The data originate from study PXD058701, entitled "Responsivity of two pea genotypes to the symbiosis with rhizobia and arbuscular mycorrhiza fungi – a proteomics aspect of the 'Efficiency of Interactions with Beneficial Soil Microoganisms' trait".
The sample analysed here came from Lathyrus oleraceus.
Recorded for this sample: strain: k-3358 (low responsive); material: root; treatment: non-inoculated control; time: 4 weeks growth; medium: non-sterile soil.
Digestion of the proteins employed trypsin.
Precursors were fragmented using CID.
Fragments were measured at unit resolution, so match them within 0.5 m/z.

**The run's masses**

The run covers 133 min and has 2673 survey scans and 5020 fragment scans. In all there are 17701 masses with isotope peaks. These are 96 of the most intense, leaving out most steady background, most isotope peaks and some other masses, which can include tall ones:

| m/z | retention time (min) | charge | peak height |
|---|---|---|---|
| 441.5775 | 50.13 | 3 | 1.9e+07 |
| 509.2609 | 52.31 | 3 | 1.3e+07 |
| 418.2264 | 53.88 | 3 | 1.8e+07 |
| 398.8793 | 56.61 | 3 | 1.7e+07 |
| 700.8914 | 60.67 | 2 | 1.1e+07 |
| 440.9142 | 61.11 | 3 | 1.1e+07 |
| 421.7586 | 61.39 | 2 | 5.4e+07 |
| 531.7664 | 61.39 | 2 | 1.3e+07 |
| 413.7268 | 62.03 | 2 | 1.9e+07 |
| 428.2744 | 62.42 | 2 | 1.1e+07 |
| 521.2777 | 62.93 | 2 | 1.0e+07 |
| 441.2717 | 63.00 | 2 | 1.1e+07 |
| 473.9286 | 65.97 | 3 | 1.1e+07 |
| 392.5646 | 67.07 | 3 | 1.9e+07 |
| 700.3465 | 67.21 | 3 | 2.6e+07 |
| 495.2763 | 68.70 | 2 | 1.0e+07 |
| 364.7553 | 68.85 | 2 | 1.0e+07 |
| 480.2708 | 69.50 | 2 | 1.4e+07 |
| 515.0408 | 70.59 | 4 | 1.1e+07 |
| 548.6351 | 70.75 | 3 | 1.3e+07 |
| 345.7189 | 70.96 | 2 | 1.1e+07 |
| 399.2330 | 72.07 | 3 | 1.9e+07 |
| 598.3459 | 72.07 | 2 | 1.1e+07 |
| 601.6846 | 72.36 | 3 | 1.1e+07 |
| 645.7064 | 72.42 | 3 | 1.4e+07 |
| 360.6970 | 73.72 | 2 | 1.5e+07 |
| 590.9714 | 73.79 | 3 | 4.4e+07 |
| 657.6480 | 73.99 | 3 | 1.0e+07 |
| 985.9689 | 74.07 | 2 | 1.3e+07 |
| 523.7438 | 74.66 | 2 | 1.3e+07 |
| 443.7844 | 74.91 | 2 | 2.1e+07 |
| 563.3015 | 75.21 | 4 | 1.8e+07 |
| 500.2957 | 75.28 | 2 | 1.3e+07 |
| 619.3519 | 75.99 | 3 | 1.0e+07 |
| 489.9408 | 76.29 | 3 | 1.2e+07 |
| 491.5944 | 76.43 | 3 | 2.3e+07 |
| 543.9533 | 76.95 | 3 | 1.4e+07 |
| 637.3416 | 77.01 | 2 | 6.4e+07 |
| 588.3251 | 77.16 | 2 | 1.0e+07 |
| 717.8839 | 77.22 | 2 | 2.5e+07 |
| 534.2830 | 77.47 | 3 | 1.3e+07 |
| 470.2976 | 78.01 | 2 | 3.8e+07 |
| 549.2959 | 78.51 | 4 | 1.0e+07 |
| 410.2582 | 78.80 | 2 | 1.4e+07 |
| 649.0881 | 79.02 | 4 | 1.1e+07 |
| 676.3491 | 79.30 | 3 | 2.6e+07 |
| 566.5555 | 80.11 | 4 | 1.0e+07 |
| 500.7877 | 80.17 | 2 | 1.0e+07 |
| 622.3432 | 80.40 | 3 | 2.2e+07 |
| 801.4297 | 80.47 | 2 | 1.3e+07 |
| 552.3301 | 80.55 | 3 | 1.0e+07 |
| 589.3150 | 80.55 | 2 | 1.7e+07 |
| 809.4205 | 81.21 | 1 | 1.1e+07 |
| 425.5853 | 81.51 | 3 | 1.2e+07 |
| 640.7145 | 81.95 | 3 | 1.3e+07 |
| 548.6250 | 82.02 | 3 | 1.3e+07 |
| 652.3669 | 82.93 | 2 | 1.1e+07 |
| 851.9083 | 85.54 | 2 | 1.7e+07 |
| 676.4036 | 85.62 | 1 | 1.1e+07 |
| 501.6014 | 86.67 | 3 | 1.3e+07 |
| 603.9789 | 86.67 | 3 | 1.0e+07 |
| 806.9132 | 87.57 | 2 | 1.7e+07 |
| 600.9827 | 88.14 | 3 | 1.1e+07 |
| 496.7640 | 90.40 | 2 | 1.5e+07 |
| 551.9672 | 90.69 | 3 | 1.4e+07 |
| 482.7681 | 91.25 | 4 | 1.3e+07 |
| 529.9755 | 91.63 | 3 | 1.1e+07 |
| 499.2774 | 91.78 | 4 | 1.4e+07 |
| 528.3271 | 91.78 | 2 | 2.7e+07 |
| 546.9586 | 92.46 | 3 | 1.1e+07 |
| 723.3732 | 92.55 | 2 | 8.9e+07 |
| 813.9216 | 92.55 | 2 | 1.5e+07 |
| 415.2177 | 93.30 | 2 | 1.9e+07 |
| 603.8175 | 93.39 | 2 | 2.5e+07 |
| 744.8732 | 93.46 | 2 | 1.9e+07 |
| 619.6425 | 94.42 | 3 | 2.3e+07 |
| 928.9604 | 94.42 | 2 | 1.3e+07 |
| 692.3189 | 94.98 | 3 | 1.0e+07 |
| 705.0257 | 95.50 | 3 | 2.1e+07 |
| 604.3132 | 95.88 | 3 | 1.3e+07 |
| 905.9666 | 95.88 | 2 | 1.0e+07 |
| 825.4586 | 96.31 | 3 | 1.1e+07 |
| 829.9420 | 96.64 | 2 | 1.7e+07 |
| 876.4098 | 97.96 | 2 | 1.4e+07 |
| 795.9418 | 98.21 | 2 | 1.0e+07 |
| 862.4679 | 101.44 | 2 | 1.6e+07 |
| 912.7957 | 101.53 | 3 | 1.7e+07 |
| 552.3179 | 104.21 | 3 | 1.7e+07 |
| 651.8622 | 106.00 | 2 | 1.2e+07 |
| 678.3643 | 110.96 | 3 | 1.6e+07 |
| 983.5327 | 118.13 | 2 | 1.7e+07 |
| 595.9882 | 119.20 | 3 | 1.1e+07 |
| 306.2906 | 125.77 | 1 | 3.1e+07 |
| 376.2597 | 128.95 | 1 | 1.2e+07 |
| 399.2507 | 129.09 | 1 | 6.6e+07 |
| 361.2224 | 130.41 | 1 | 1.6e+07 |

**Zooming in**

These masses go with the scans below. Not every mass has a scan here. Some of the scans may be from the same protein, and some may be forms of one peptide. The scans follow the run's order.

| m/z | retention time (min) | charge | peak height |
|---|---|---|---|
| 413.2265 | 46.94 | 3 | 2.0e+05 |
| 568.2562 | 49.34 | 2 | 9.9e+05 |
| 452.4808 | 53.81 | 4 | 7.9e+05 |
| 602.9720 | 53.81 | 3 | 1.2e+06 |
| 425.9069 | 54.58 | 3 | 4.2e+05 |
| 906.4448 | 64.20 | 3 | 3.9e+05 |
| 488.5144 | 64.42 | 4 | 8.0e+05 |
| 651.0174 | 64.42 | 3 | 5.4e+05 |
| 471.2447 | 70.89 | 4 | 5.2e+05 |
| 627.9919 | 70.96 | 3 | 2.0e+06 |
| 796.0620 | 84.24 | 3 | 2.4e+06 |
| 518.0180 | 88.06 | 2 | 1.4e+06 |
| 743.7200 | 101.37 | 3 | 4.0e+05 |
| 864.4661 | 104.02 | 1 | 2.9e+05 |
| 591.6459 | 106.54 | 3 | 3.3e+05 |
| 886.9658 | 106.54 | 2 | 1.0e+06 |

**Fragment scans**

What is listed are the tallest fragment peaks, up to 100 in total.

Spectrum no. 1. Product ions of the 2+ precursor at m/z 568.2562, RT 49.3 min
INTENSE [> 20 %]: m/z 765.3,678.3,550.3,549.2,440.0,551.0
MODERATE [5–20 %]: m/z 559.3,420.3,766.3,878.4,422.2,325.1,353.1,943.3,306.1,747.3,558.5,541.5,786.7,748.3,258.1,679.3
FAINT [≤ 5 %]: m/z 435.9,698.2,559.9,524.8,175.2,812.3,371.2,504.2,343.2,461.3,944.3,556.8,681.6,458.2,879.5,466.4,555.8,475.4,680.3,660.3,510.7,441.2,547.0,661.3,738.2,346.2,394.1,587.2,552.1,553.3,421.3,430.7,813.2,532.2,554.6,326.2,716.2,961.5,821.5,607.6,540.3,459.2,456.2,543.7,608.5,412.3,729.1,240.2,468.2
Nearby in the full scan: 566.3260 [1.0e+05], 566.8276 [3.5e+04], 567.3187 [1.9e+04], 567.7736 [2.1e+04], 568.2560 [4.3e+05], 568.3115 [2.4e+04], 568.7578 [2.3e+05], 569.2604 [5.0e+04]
Candidate sequences:
  EGALSEENMR: confident, 99%
Protein: Pre-tRNA nuclear export protein (KIW84_010203, A0A9D5BB72)
Fragment annotation:
y6+	765.3
y5+	678.3
y4+	549.2
y3+	420.3
y6+ 13C	766.3
y7+	878.4
b4-H2O+	353.1
b9-H2O+	943.3
y2+	306.1
y6-H2O+	747.3
b3+	258.1
y5+ 13C	679.3
b7-H2O+	698.2
y1+	175.2
b8-H2O+	812.3
b4+	371.2
a4+	343.2
b9-H2O+ 13C	944.3
b5+	458.2
y7+ 13C	879.5
y8++	475.4
y5-H2O+	660.3
y3+ 13C	421.3
b8-H2O+ 13C	813.2
b5+ 13C	459.2

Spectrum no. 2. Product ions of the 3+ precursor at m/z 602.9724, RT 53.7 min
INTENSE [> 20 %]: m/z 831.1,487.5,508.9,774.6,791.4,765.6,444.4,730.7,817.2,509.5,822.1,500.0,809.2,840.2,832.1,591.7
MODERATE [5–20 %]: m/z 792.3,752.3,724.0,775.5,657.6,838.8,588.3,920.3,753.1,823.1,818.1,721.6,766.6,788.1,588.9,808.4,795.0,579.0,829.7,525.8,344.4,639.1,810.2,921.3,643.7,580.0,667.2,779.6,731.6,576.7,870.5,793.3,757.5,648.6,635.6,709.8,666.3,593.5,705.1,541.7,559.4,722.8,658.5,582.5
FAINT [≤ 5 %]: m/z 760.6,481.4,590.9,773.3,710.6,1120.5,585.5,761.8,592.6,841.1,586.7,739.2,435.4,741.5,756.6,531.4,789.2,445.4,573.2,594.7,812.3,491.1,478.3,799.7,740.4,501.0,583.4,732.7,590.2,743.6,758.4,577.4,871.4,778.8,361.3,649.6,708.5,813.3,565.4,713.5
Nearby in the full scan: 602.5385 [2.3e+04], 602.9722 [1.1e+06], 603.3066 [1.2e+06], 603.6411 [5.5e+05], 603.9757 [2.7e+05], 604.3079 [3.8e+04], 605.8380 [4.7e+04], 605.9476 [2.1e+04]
Candidate sequences:
  MTDTRADEAERGITIK: confident, 99%
Protein: Pre-tRNA nuclear export protein (KIW84_010203, A0A9D5BB72)
Fragment annotation:
b15++	831.1
y13+++ or b9-H2O++	487.5
y9++	508.9
b14++	774.6
b7+	791.4
b14-H2O++	765.6
y8++	444.4
y13++	730.7
b15-H2O++	822.1
b7+ 13C	792.3
b13++	724.0
y15++	838.8
b5-NH3+	588.3
b8+	920.3
y13-H2O++	721.6
y14++	788.1
b8+ 13C	921.3
b10+	1120.5
y5+	531.4
y3+	361.3

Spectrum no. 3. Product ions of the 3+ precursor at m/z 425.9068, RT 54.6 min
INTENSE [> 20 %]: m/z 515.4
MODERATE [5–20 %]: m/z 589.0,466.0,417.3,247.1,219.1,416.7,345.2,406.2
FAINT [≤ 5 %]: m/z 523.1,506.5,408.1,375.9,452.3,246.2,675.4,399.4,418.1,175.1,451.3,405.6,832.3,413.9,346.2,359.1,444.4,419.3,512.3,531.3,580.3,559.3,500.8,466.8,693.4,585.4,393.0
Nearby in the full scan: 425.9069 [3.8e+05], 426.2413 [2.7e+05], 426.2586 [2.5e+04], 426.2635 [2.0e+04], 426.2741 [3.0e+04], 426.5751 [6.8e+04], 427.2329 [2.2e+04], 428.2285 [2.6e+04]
Candidate sequences:
  VFVDKQDVVAR: confident, 99%
Protein: Uncharacterized protein (KIW84_023831, A0A9D4YE07)
Fragment annotation:
y9++	515.4
y10++	589.0
y8++	466.0
b2+	247.1
a2+	219.1
b7++	416.7
y3+	345.2
y2+	246.2
y5+	559.3

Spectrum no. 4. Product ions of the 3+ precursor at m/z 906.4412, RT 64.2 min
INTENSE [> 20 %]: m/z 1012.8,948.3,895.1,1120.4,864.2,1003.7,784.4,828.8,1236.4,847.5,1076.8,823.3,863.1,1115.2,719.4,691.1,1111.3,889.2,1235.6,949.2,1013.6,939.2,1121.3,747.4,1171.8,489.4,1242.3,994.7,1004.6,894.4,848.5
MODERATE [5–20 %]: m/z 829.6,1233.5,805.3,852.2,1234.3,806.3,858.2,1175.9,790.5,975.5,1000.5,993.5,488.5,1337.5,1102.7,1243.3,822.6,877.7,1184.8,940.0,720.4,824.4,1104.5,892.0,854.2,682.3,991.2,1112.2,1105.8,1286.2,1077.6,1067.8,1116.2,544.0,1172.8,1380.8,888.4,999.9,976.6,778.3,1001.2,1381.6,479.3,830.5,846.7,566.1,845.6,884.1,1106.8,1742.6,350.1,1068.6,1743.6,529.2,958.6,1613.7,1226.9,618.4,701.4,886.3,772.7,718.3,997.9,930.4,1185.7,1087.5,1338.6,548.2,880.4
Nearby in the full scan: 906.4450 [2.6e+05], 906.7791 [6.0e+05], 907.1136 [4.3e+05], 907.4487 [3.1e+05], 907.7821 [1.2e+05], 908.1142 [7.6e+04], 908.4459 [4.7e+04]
Candidate sequences: unidentified

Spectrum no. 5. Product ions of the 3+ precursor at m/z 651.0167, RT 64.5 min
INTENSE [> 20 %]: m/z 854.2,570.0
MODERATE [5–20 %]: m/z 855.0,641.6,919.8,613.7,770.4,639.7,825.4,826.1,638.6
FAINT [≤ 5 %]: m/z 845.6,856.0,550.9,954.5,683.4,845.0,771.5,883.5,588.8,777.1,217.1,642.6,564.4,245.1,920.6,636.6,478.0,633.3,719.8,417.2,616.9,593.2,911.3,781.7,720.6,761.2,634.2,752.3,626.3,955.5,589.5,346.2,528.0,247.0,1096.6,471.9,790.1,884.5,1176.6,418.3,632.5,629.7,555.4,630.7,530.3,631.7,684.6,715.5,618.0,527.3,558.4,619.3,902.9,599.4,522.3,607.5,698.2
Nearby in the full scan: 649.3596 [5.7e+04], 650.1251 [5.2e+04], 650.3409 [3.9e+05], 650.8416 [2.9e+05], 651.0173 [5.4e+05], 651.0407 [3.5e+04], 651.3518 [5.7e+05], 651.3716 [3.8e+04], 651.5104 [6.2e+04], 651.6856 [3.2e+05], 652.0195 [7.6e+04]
Candidate sequences:
  IMGPNYVPGEKKDLYVK: confident, 99%
Protein: a variant or close relative of Pre-tRNA nuclear export protein (KIW84_010203, A0A9D5BB72)
Fragment annotation:
y15++	854.2
y15+++	570.0
y16++	919.8
y16+++	613.7
y14++	825.4
y11++	638.6
y14+++	550.9
y10++	588.8
y13++	777.1
a2+	217.1
b2+	245.1

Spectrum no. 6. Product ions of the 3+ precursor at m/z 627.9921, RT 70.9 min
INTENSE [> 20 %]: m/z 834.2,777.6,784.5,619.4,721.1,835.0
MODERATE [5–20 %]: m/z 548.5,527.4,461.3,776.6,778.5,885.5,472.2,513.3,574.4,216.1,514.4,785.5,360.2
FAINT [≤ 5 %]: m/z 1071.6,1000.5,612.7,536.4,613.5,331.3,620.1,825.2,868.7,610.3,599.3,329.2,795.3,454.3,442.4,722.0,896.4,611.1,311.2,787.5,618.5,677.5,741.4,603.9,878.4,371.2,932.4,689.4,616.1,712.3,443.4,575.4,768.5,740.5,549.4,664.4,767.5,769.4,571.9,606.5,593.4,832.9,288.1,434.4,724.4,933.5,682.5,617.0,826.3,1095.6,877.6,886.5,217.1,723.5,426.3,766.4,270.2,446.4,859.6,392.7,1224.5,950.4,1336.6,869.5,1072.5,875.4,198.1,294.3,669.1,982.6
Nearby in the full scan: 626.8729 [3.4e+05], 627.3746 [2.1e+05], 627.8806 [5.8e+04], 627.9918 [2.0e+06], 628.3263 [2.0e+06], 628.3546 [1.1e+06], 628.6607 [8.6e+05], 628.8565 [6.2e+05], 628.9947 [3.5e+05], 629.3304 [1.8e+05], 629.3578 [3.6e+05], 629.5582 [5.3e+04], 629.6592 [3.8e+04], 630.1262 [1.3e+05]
Candidate sequences:
  SKILSEEYGWDKDLAK: confident, 99%
Protein: Pre-tRNA nuclear export protein (KIW84_010203, A0A9D5BB72)
Fragment annotation:
y14++	834.2
y13++	777.6
y12++	721.1
y9++	548.5
b13++	776.6
y5+	574.4
b2+	216.1
y3+	331.3
b15++	868.7
b3+	329.2
b4+	442.4
b3-H2O+	311.2
b7+	787.5
y11++	677.5
y6+	689.4
y5+ 13C	575.4

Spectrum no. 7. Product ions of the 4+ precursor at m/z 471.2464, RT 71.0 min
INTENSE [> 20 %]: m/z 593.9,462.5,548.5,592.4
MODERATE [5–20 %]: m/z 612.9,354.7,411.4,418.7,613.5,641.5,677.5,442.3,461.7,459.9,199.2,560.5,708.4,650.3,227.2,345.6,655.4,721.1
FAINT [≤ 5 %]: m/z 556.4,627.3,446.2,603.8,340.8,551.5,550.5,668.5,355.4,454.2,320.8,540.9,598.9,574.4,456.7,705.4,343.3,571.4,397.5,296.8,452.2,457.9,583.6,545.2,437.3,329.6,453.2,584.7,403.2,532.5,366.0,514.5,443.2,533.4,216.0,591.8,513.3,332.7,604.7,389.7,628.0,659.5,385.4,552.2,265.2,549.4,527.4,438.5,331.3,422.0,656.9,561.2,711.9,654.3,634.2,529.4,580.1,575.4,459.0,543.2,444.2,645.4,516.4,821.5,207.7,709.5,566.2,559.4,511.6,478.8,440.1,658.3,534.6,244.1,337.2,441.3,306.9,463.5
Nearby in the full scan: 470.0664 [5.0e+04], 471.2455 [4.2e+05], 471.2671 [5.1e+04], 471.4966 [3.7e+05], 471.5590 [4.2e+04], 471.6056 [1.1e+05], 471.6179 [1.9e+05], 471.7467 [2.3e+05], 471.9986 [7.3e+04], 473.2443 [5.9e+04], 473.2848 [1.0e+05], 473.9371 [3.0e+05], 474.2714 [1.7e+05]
The same neutral mass as scan 6, in a different charge state and at about the same time. Shared peaks include scan 6's b4+, y5+, y9++ and y11++.
Candidate sequences:
  SKILSEEYGWDKDLAK: confident, 99%
Protein: Pre-tRNA nuclear export protein (KIW84_010203, A0A9D5BB72)
Fragment annotation:
y9++	548.5
y10++	612.9
y11++	677.5
b4+	442.3
y4+	446.2
y5+	574.4
b4+ 13C	443.2

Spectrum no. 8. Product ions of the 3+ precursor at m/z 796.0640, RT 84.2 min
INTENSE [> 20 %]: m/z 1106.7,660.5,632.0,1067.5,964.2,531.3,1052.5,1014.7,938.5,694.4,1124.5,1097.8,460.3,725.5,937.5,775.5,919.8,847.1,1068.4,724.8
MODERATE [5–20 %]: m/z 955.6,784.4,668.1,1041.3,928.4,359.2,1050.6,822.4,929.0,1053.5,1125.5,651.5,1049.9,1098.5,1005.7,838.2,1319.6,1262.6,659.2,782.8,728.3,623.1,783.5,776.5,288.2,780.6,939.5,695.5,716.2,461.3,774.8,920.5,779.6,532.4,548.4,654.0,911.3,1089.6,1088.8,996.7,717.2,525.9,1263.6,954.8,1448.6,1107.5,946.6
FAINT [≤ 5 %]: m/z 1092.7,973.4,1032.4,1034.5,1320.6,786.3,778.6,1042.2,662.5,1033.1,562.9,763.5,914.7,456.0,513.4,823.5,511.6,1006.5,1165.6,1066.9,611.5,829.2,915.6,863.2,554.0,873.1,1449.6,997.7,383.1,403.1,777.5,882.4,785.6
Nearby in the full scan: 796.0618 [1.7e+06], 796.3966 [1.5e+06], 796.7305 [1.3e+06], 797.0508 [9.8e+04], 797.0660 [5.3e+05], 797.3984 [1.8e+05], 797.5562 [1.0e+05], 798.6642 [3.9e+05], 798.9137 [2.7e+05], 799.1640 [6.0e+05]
Candidate sequences:
  YRVENLYEGPLDDQYATAIR: confident, 99%
Protein: Pre-tRNA nuclear export protein (KIW84_010203, A0A9D5BB72)
Fragment annotation:
b19++	1106.7
y12++	660.5
y11++	632.0
b8+	1067.5
b16++	964.2
y5+	531.3
y9+	1052.5
b17++	1014.7
b7+	938.5
y6+	694.4
b9+	1124.5
y4+	460.3
b12++	725.5
y8+	937.5
b6+	775.5
b14++	847.1
b8+ 13C	1068.4
y13++	724.8
b11++	668.1
b15++	928.4
y3+	359.2
y7+	822.4
y9+ 13C	1053.5
b9+ 13C	1125.5
y12-H2O++	651.5
b18++	1049.9
b17-H2O++	1005.7
y12+	1319.6
y11+	1262.6
b13++	782.8
b6+ 13C	776.5
y2+	288.2
b7+ 13C	939.5
y6+ 13C	695.5
y4+ 13C	461.3
y5+ 13C	532.4
b4+	548.4
y11+ 13C	1263.6
y13+	1448.6
y12+ 13C	1320.6
y5-H2O+	513.4
y7+ 13C	823.5
y10+	1165.6
b10++	611.5

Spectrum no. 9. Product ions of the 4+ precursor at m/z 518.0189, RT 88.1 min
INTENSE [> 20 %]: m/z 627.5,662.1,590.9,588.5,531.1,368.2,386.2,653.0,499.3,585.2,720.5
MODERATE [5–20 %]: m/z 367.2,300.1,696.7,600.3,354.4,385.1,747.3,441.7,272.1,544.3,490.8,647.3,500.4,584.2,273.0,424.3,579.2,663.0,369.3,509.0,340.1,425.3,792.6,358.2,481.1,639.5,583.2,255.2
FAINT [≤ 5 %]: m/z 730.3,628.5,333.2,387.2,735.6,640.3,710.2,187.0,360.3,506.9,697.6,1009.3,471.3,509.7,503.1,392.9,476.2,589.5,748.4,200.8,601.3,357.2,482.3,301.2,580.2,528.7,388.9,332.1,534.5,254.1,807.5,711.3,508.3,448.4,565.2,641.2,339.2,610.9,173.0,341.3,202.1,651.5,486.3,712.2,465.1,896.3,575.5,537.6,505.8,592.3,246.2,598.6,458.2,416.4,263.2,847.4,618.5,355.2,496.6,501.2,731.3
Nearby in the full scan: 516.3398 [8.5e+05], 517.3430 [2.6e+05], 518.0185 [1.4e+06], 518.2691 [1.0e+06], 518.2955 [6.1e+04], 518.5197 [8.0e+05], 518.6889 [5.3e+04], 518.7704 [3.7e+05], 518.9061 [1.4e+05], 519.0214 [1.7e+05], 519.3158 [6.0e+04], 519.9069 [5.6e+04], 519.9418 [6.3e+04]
Candidate sequences:
  LWGENFFDPATKKWTTK: fairly confident, 95%
Protein: Pre-tRNA nuclear export protein (KIW84_010203, A0A9D5BB72)
Fragment annotation:
y11++	662.1
y15+++	590.9
y10++	588.5
y9++	531.1
y16+++ or y11-H2O++	653.0
b2+	300.1
b5+	600.3
y9+++	354.4
b6+	747.3
y11+++	441.7
a2+	272.1
y12+++	490.8
y13++	792.6
b8+	1009.3
b6+ 13C	748.4
b5+ 13C	601.3
b3+	357.2

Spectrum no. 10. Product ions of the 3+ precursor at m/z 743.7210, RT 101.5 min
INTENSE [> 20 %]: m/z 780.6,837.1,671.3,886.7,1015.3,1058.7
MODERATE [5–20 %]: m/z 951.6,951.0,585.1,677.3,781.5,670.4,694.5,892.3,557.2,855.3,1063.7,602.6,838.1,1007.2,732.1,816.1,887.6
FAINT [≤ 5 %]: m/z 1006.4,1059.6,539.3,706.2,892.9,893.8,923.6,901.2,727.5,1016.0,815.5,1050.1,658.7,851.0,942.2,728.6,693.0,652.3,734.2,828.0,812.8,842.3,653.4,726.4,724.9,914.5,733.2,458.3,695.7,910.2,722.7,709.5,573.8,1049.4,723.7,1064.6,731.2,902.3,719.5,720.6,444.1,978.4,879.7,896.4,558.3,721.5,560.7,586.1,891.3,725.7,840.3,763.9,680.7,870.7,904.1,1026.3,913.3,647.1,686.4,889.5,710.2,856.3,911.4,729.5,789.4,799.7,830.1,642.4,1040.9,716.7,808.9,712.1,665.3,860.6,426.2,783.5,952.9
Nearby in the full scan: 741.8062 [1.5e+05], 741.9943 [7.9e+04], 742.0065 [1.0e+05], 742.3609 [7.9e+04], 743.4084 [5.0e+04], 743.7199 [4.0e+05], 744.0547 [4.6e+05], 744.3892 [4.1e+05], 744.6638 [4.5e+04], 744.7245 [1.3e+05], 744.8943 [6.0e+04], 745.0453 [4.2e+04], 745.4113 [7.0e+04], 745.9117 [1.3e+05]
Candidate sequences:
  ISQEVLGDALGEEFKGYVFK: confident, 99%
Protein: 40S ribosomal protein S6 (KIW84_072990, A0A9D4VMF3)
Fragment annotation:
y14++	780.6
y15++	837.1
b13++	671.3
y16++	886.7
y18++	1015.3
y19++	1058.7
y17++	951.0
y18+++	677.3
b6+	670.4
y12++	694.5
b5+	557.2
b7+	727.5
b8+	842.3
b4+	458.3
b5+ 13C	558.3

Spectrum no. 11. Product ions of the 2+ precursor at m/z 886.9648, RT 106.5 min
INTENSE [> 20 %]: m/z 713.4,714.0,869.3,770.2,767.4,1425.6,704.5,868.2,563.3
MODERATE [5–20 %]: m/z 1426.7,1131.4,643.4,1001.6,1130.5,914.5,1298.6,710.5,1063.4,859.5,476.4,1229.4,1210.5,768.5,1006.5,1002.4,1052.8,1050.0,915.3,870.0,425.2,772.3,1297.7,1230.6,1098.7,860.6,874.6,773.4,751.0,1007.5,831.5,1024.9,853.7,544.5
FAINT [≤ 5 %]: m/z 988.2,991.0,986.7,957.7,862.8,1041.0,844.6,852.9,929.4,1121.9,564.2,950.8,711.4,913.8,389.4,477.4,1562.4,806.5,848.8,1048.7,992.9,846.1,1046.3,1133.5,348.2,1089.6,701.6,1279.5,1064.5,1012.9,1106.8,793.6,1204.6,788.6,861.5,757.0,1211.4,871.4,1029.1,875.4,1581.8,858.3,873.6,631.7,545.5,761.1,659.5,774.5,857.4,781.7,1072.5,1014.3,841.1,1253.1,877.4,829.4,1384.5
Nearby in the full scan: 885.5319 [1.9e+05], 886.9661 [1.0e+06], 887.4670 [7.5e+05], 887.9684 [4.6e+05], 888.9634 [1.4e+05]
Candidate sequences:
  AYLPVVESFGFSSTLR: confident, 99%
Protein: a variant or close relative of Pre-tRNA nuclear export protein (KIW84_010203, A0A9D5BB72)
Fragment annotation:
y13++	713.4
y14++	770.2
y7+	767.4
y13+	1425.6
y13-H2O++	704.5
y5+	563.3
y13+ 13C	1426.7
b6+	643.4
y9+	1001.6
y10+	1130.5
y8+	914.5
y6+	710.5
b10+	1063.4
b8+	859.5
y4+	476.4
y11+	1229.4
b11+	1210.5
y7+ 13C	768.5
b9+	1006.5
y8+ 13C	915.3
b7+	772.3
b12+	1297.7
y11+ 13C	1230.6
b8+ 13C	860.6
b9+ 13C	1007.5
b5+	544.5
y5+ 13C	564.2
y6+ 13C	711.4
y3+	389.4
y4+ 13C	477.4
b3+	348.2
b10+ 13C	1064.5
b11+ 13C	1211.4

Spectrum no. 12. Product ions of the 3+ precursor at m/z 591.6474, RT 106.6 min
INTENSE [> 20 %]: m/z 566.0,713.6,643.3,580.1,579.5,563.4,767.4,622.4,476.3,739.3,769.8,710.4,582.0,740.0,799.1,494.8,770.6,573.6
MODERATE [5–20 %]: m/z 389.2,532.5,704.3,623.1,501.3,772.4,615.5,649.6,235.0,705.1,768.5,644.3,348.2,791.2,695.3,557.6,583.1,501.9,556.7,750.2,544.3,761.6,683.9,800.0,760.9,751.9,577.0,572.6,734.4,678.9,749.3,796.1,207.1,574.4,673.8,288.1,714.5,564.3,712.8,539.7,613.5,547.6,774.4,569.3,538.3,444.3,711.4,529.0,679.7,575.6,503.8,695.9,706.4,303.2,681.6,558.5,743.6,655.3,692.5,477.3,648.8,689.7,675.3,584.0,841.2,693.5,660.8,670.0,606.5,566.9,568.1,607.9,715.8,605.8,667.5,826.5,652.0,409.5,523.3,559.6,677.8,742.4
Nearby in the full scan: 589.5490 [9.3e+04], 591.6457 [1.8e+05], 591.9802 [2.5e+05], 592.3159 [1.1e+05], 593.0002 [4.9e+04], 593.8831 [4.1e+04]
Same neutral mass as scan 11, in a different charge state and at about the same time. Shared peaks include scan 11's b7+, y3+, y4+, y5+, y6+, y7+, y13++ and y14++.
Candidate sequences:
  AYLPVVESFGFSSTLR: confident, 99%
Protein: a variant or close relative of Pre-tRNA nuclear export protein (KIW84_010203, A0A9D5BB72)
Fragment annotation:
y10++	566.0
y13++	713.6
b6+	643.3
y5+	563.4
y7+	767.4
y4+	476.3
y14++	769.8
y6+	710.4
y3+	389.2
b10++	532.5
y9++	501.3
b7+	772.4
y11++	615.5
b12++	649.6
y7+ 13C	768.5
b6+ 13C	644.3
b3+	348.2
b5+	544.3
y5+ 13C	564.3
y6+ 13C	711.4
b9++	503.8
y4+ 13C	477.3
b11++	605.8

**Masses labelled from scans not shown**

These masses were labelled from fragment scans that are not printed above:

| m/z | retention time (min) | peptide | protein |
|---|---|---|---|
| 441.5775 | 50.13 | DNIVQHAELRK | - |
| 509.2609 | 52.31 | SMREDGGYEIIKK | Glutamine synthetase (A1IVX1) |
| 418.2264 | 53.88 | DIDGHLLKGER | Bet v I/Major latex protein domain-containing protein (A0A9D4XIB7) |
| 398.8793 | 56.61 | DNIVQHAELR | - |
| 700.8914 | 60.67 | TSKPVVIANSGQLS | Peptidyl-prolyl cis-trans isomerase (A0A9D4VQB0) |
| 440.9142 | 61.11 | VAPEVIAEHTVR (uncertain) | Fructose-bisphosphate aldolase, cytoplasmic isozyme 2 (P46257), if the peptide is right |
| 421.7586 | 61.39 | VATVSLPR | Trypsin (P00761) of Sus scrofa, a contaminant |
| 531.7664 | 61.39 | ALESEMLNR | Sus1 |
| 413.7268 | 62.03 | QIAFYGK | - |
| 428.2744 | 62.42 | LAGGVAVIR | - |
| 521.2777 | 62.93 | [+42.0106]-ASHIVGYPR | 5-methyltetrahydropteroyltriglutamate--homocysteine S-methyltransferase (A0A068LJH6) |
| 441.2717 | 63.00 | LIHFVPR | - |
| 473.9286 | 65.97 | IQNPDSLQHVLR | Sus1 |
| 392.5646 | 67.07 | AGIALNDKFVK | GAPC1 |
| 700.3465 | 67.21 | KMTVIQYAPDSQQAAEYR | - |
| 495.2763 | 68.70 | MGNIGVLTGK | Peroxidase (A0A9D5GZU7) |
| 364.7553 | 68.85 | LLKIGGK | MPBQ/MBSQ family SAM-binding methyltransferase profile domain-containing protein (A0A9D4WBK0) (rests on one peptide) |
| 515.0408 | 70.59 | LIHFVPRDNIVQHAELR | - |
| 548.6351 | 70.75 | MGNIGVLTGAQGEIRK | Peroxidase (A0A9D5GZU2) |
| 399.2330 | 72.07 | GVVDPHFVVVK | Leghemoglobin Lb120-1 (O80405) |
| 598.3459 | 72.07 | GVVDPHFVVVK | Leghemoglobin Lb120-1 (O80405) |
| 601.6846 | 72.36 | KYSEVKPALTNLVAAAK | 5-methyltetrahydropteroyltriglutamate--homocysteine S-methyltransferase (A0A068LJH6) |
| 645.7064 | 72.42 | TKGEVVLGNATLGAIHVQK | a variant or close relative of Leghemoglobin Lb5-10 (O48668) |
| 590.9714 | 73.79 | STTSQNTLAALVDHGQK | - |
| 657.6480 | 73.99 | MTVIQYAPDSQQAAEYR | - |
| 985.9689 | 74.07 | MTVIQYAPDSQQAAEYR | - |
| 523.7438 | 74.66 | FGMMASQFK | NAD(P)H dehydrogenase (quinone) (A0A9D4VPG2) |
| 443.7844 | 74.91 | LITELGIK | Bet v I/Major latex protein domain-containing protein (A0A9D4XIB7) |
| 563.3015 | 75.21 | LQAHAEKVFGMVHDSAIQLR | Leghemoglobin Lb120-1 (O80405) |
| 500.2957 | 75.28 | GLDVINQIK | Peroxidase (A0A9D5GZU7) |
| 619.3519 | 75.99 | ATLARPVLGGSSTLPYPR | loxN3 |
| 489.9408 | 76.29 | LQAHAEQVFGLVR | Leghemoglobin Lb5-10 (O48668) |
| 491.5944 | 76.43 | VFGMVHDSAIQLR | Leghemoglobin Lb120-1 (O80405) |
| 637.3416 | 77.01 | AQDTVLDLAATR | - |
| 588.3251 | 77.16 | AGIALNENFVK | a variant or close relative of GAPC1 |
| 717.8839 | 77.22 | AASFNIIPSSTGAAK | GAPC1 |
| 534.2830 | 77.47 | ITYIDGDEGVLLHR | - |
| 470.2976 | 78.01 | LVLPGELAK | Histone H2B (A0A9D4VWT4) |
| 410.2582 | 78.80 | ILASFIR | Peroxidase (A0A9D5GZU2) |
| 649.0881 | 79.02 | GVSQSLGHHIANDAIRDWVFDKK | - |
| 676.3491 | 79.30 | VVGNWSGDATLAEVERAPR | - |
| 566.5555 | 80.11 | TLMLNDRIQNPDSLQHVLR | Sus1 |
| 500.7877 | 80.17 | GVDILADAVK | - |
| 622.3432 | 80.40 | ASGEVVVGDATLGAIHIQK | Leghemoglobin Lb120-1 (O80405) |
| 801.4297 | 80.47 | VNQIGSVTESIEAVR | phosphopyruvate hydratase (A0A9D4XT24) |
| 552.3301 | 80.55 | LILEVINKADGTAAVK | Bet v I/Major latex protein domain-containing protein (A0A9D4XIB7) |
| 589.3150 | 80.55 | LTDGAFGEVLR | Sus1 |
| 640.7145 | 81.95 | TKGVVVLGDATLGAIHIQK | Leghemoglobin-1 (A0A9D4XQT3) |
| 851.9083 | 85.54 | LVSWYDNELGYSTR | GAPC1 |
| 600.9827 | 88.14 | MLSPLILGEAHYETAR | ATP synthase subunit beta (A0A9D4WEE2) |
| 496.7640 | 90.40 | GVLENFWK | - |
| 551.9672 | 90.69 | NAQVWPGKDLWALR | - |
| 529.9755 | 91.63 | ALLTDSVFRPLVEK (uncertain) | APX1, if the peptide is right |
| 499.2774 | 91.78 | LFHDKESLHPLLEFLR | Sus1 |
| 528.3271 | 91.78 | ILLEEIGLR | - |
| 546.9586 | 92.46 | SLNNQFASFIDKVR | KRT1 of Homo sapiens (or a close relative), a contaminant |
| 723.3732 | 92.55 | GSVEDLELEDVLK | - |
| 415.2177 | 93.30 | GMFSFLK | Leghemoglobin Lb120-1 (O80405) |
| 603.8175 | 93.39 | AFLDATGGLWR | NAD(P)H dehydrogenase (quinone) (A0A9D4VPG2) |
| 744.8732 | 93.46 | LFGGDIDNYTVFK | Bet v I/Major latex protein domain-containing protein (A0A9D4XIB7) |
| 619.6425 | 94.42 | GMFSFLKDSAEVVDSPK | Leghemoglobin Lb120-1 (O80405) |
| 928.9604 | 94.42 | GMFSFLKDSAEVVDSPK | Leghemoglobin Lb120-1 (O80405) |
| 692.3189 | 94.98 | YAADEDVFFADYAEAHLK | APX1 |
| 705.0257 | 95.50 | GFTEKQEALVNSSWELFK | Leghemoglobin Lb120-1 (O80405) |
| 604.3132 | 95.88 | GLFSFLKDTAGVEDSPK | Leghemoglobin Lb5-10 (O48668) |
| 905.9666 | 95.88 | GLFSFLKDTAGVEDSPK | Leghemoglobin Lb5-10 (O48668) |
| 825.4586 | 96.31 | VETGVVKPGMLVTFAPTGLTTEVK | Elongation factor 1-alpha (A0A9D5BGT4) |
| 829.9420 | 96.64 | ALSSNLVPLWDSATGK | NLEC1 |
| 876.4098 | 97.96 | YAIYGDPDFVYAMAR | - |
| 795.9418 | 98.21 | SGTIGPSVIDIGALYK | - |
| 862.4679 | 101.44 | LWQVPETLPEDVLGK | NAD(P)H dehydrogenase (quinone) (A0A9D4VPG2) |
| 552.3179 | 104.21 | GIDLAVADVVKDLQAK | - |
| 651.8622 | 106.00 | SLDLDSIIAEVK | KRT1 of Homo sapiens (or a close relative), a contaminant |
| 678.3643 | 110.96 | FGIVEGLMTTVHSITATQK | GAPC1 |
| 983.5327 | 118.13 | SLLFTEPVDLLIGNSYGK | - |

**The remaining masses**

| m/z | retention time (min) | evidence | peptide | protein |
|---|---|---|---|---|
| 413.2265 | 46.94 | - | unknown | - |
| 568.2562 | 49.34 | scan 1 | EGALSEENMR | Pre-tRNA nuclear export protein (A0A9D5BB72) |
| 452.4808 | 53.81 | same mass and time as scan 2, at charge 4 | MTDTRADEAERGITIK | Pre-tRNA nuclear export protein (A0A9D5BB72) |
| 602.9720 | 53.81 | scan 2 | MTDTRADEAERGITIK | Pre-tRNA nuclear export protein (A0A9D5BB72) |
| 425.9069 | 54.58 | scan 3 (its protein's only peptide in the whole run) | VFVDKQDVVAR | Uncharacterized protein (A0A9D4YE07) (rests on one peptide) |
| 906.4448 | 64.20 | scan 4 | unknown | - |
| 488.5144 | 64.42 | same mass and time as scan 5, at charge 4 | IMGPNYVPGEKKDLYVK | a variant or close relative of Pre-tRNA nuclear export protein (A0A9D5BB72) |
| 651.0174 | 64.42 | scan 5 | IMGPNYVPGEKKDLYVK | a variant or close relative of Pre-tRNA nuclear export protein (A0A9D5BB72) |
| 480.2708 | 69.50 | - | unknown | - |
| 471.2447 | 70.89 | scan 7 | SKILSEEYGWDKDLAK | Pre-tRNA nuclear export protein (A0A9D5BB72) |
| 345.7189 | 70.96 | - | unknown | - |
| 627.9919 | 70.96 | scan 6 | SKILSEEYGWDKDLAK | Pre-tRNA nuclear export protein (A0A9D5BB72) |
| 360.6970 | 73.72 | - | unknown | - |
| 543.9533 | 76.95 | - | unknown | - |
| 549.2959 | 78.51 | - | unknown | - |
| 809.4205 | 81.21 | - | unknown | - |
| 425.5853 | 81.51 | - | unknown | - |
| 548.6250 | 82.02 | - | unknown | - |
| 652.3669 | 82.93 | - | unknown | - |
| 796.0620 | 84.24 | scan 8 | YRVENLYEGPLDDQYATAIR | Pre-tRNA nuclear export protein (A0A9D5BB72) |
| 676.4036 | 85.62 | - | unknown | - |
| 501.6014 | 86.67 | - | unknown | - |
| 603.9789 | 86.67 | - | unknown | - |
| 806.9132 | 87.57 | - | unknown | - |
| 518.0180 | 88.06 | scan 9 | LWGENFFDPATKKWTTK | Pre-tRNA nuclear export protein (A0A9D5BB72) |
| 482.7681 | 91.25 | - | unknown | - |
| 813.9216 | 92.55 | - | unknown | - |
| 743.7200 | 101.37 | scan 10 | ISQEVLGDALGEEFKGYVFK | 40S ribosomal protein S6 (A0A9D4VMF3) |
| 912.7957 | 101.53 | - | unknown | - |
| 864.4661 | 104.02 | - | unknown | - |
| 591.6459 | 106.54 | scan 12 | AYLPVVESFGFSSTLR | a variant or close relative of Pre-tRNA nuclear export protein (A0A9D5BB72) |
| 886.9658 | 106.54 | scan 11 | AYLPVVESFGFSSTLR | a variant or close relative of Pre-tRNA nuclear export protein (A0A9D5BB72) |
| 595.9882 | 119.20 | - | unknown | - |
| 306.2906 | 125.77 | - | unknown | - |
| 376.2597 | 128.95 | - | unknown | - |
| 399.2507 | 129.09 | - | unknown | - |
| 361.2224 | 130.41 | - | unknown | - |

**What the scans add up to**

- Scans 1, 2, 5, 6, 7, 8, 9, 11 and 12: 7 peptides of Pre-tRNA nuclear export protein (KIW84_010203, A0A9D5BB72) or of its close relatives.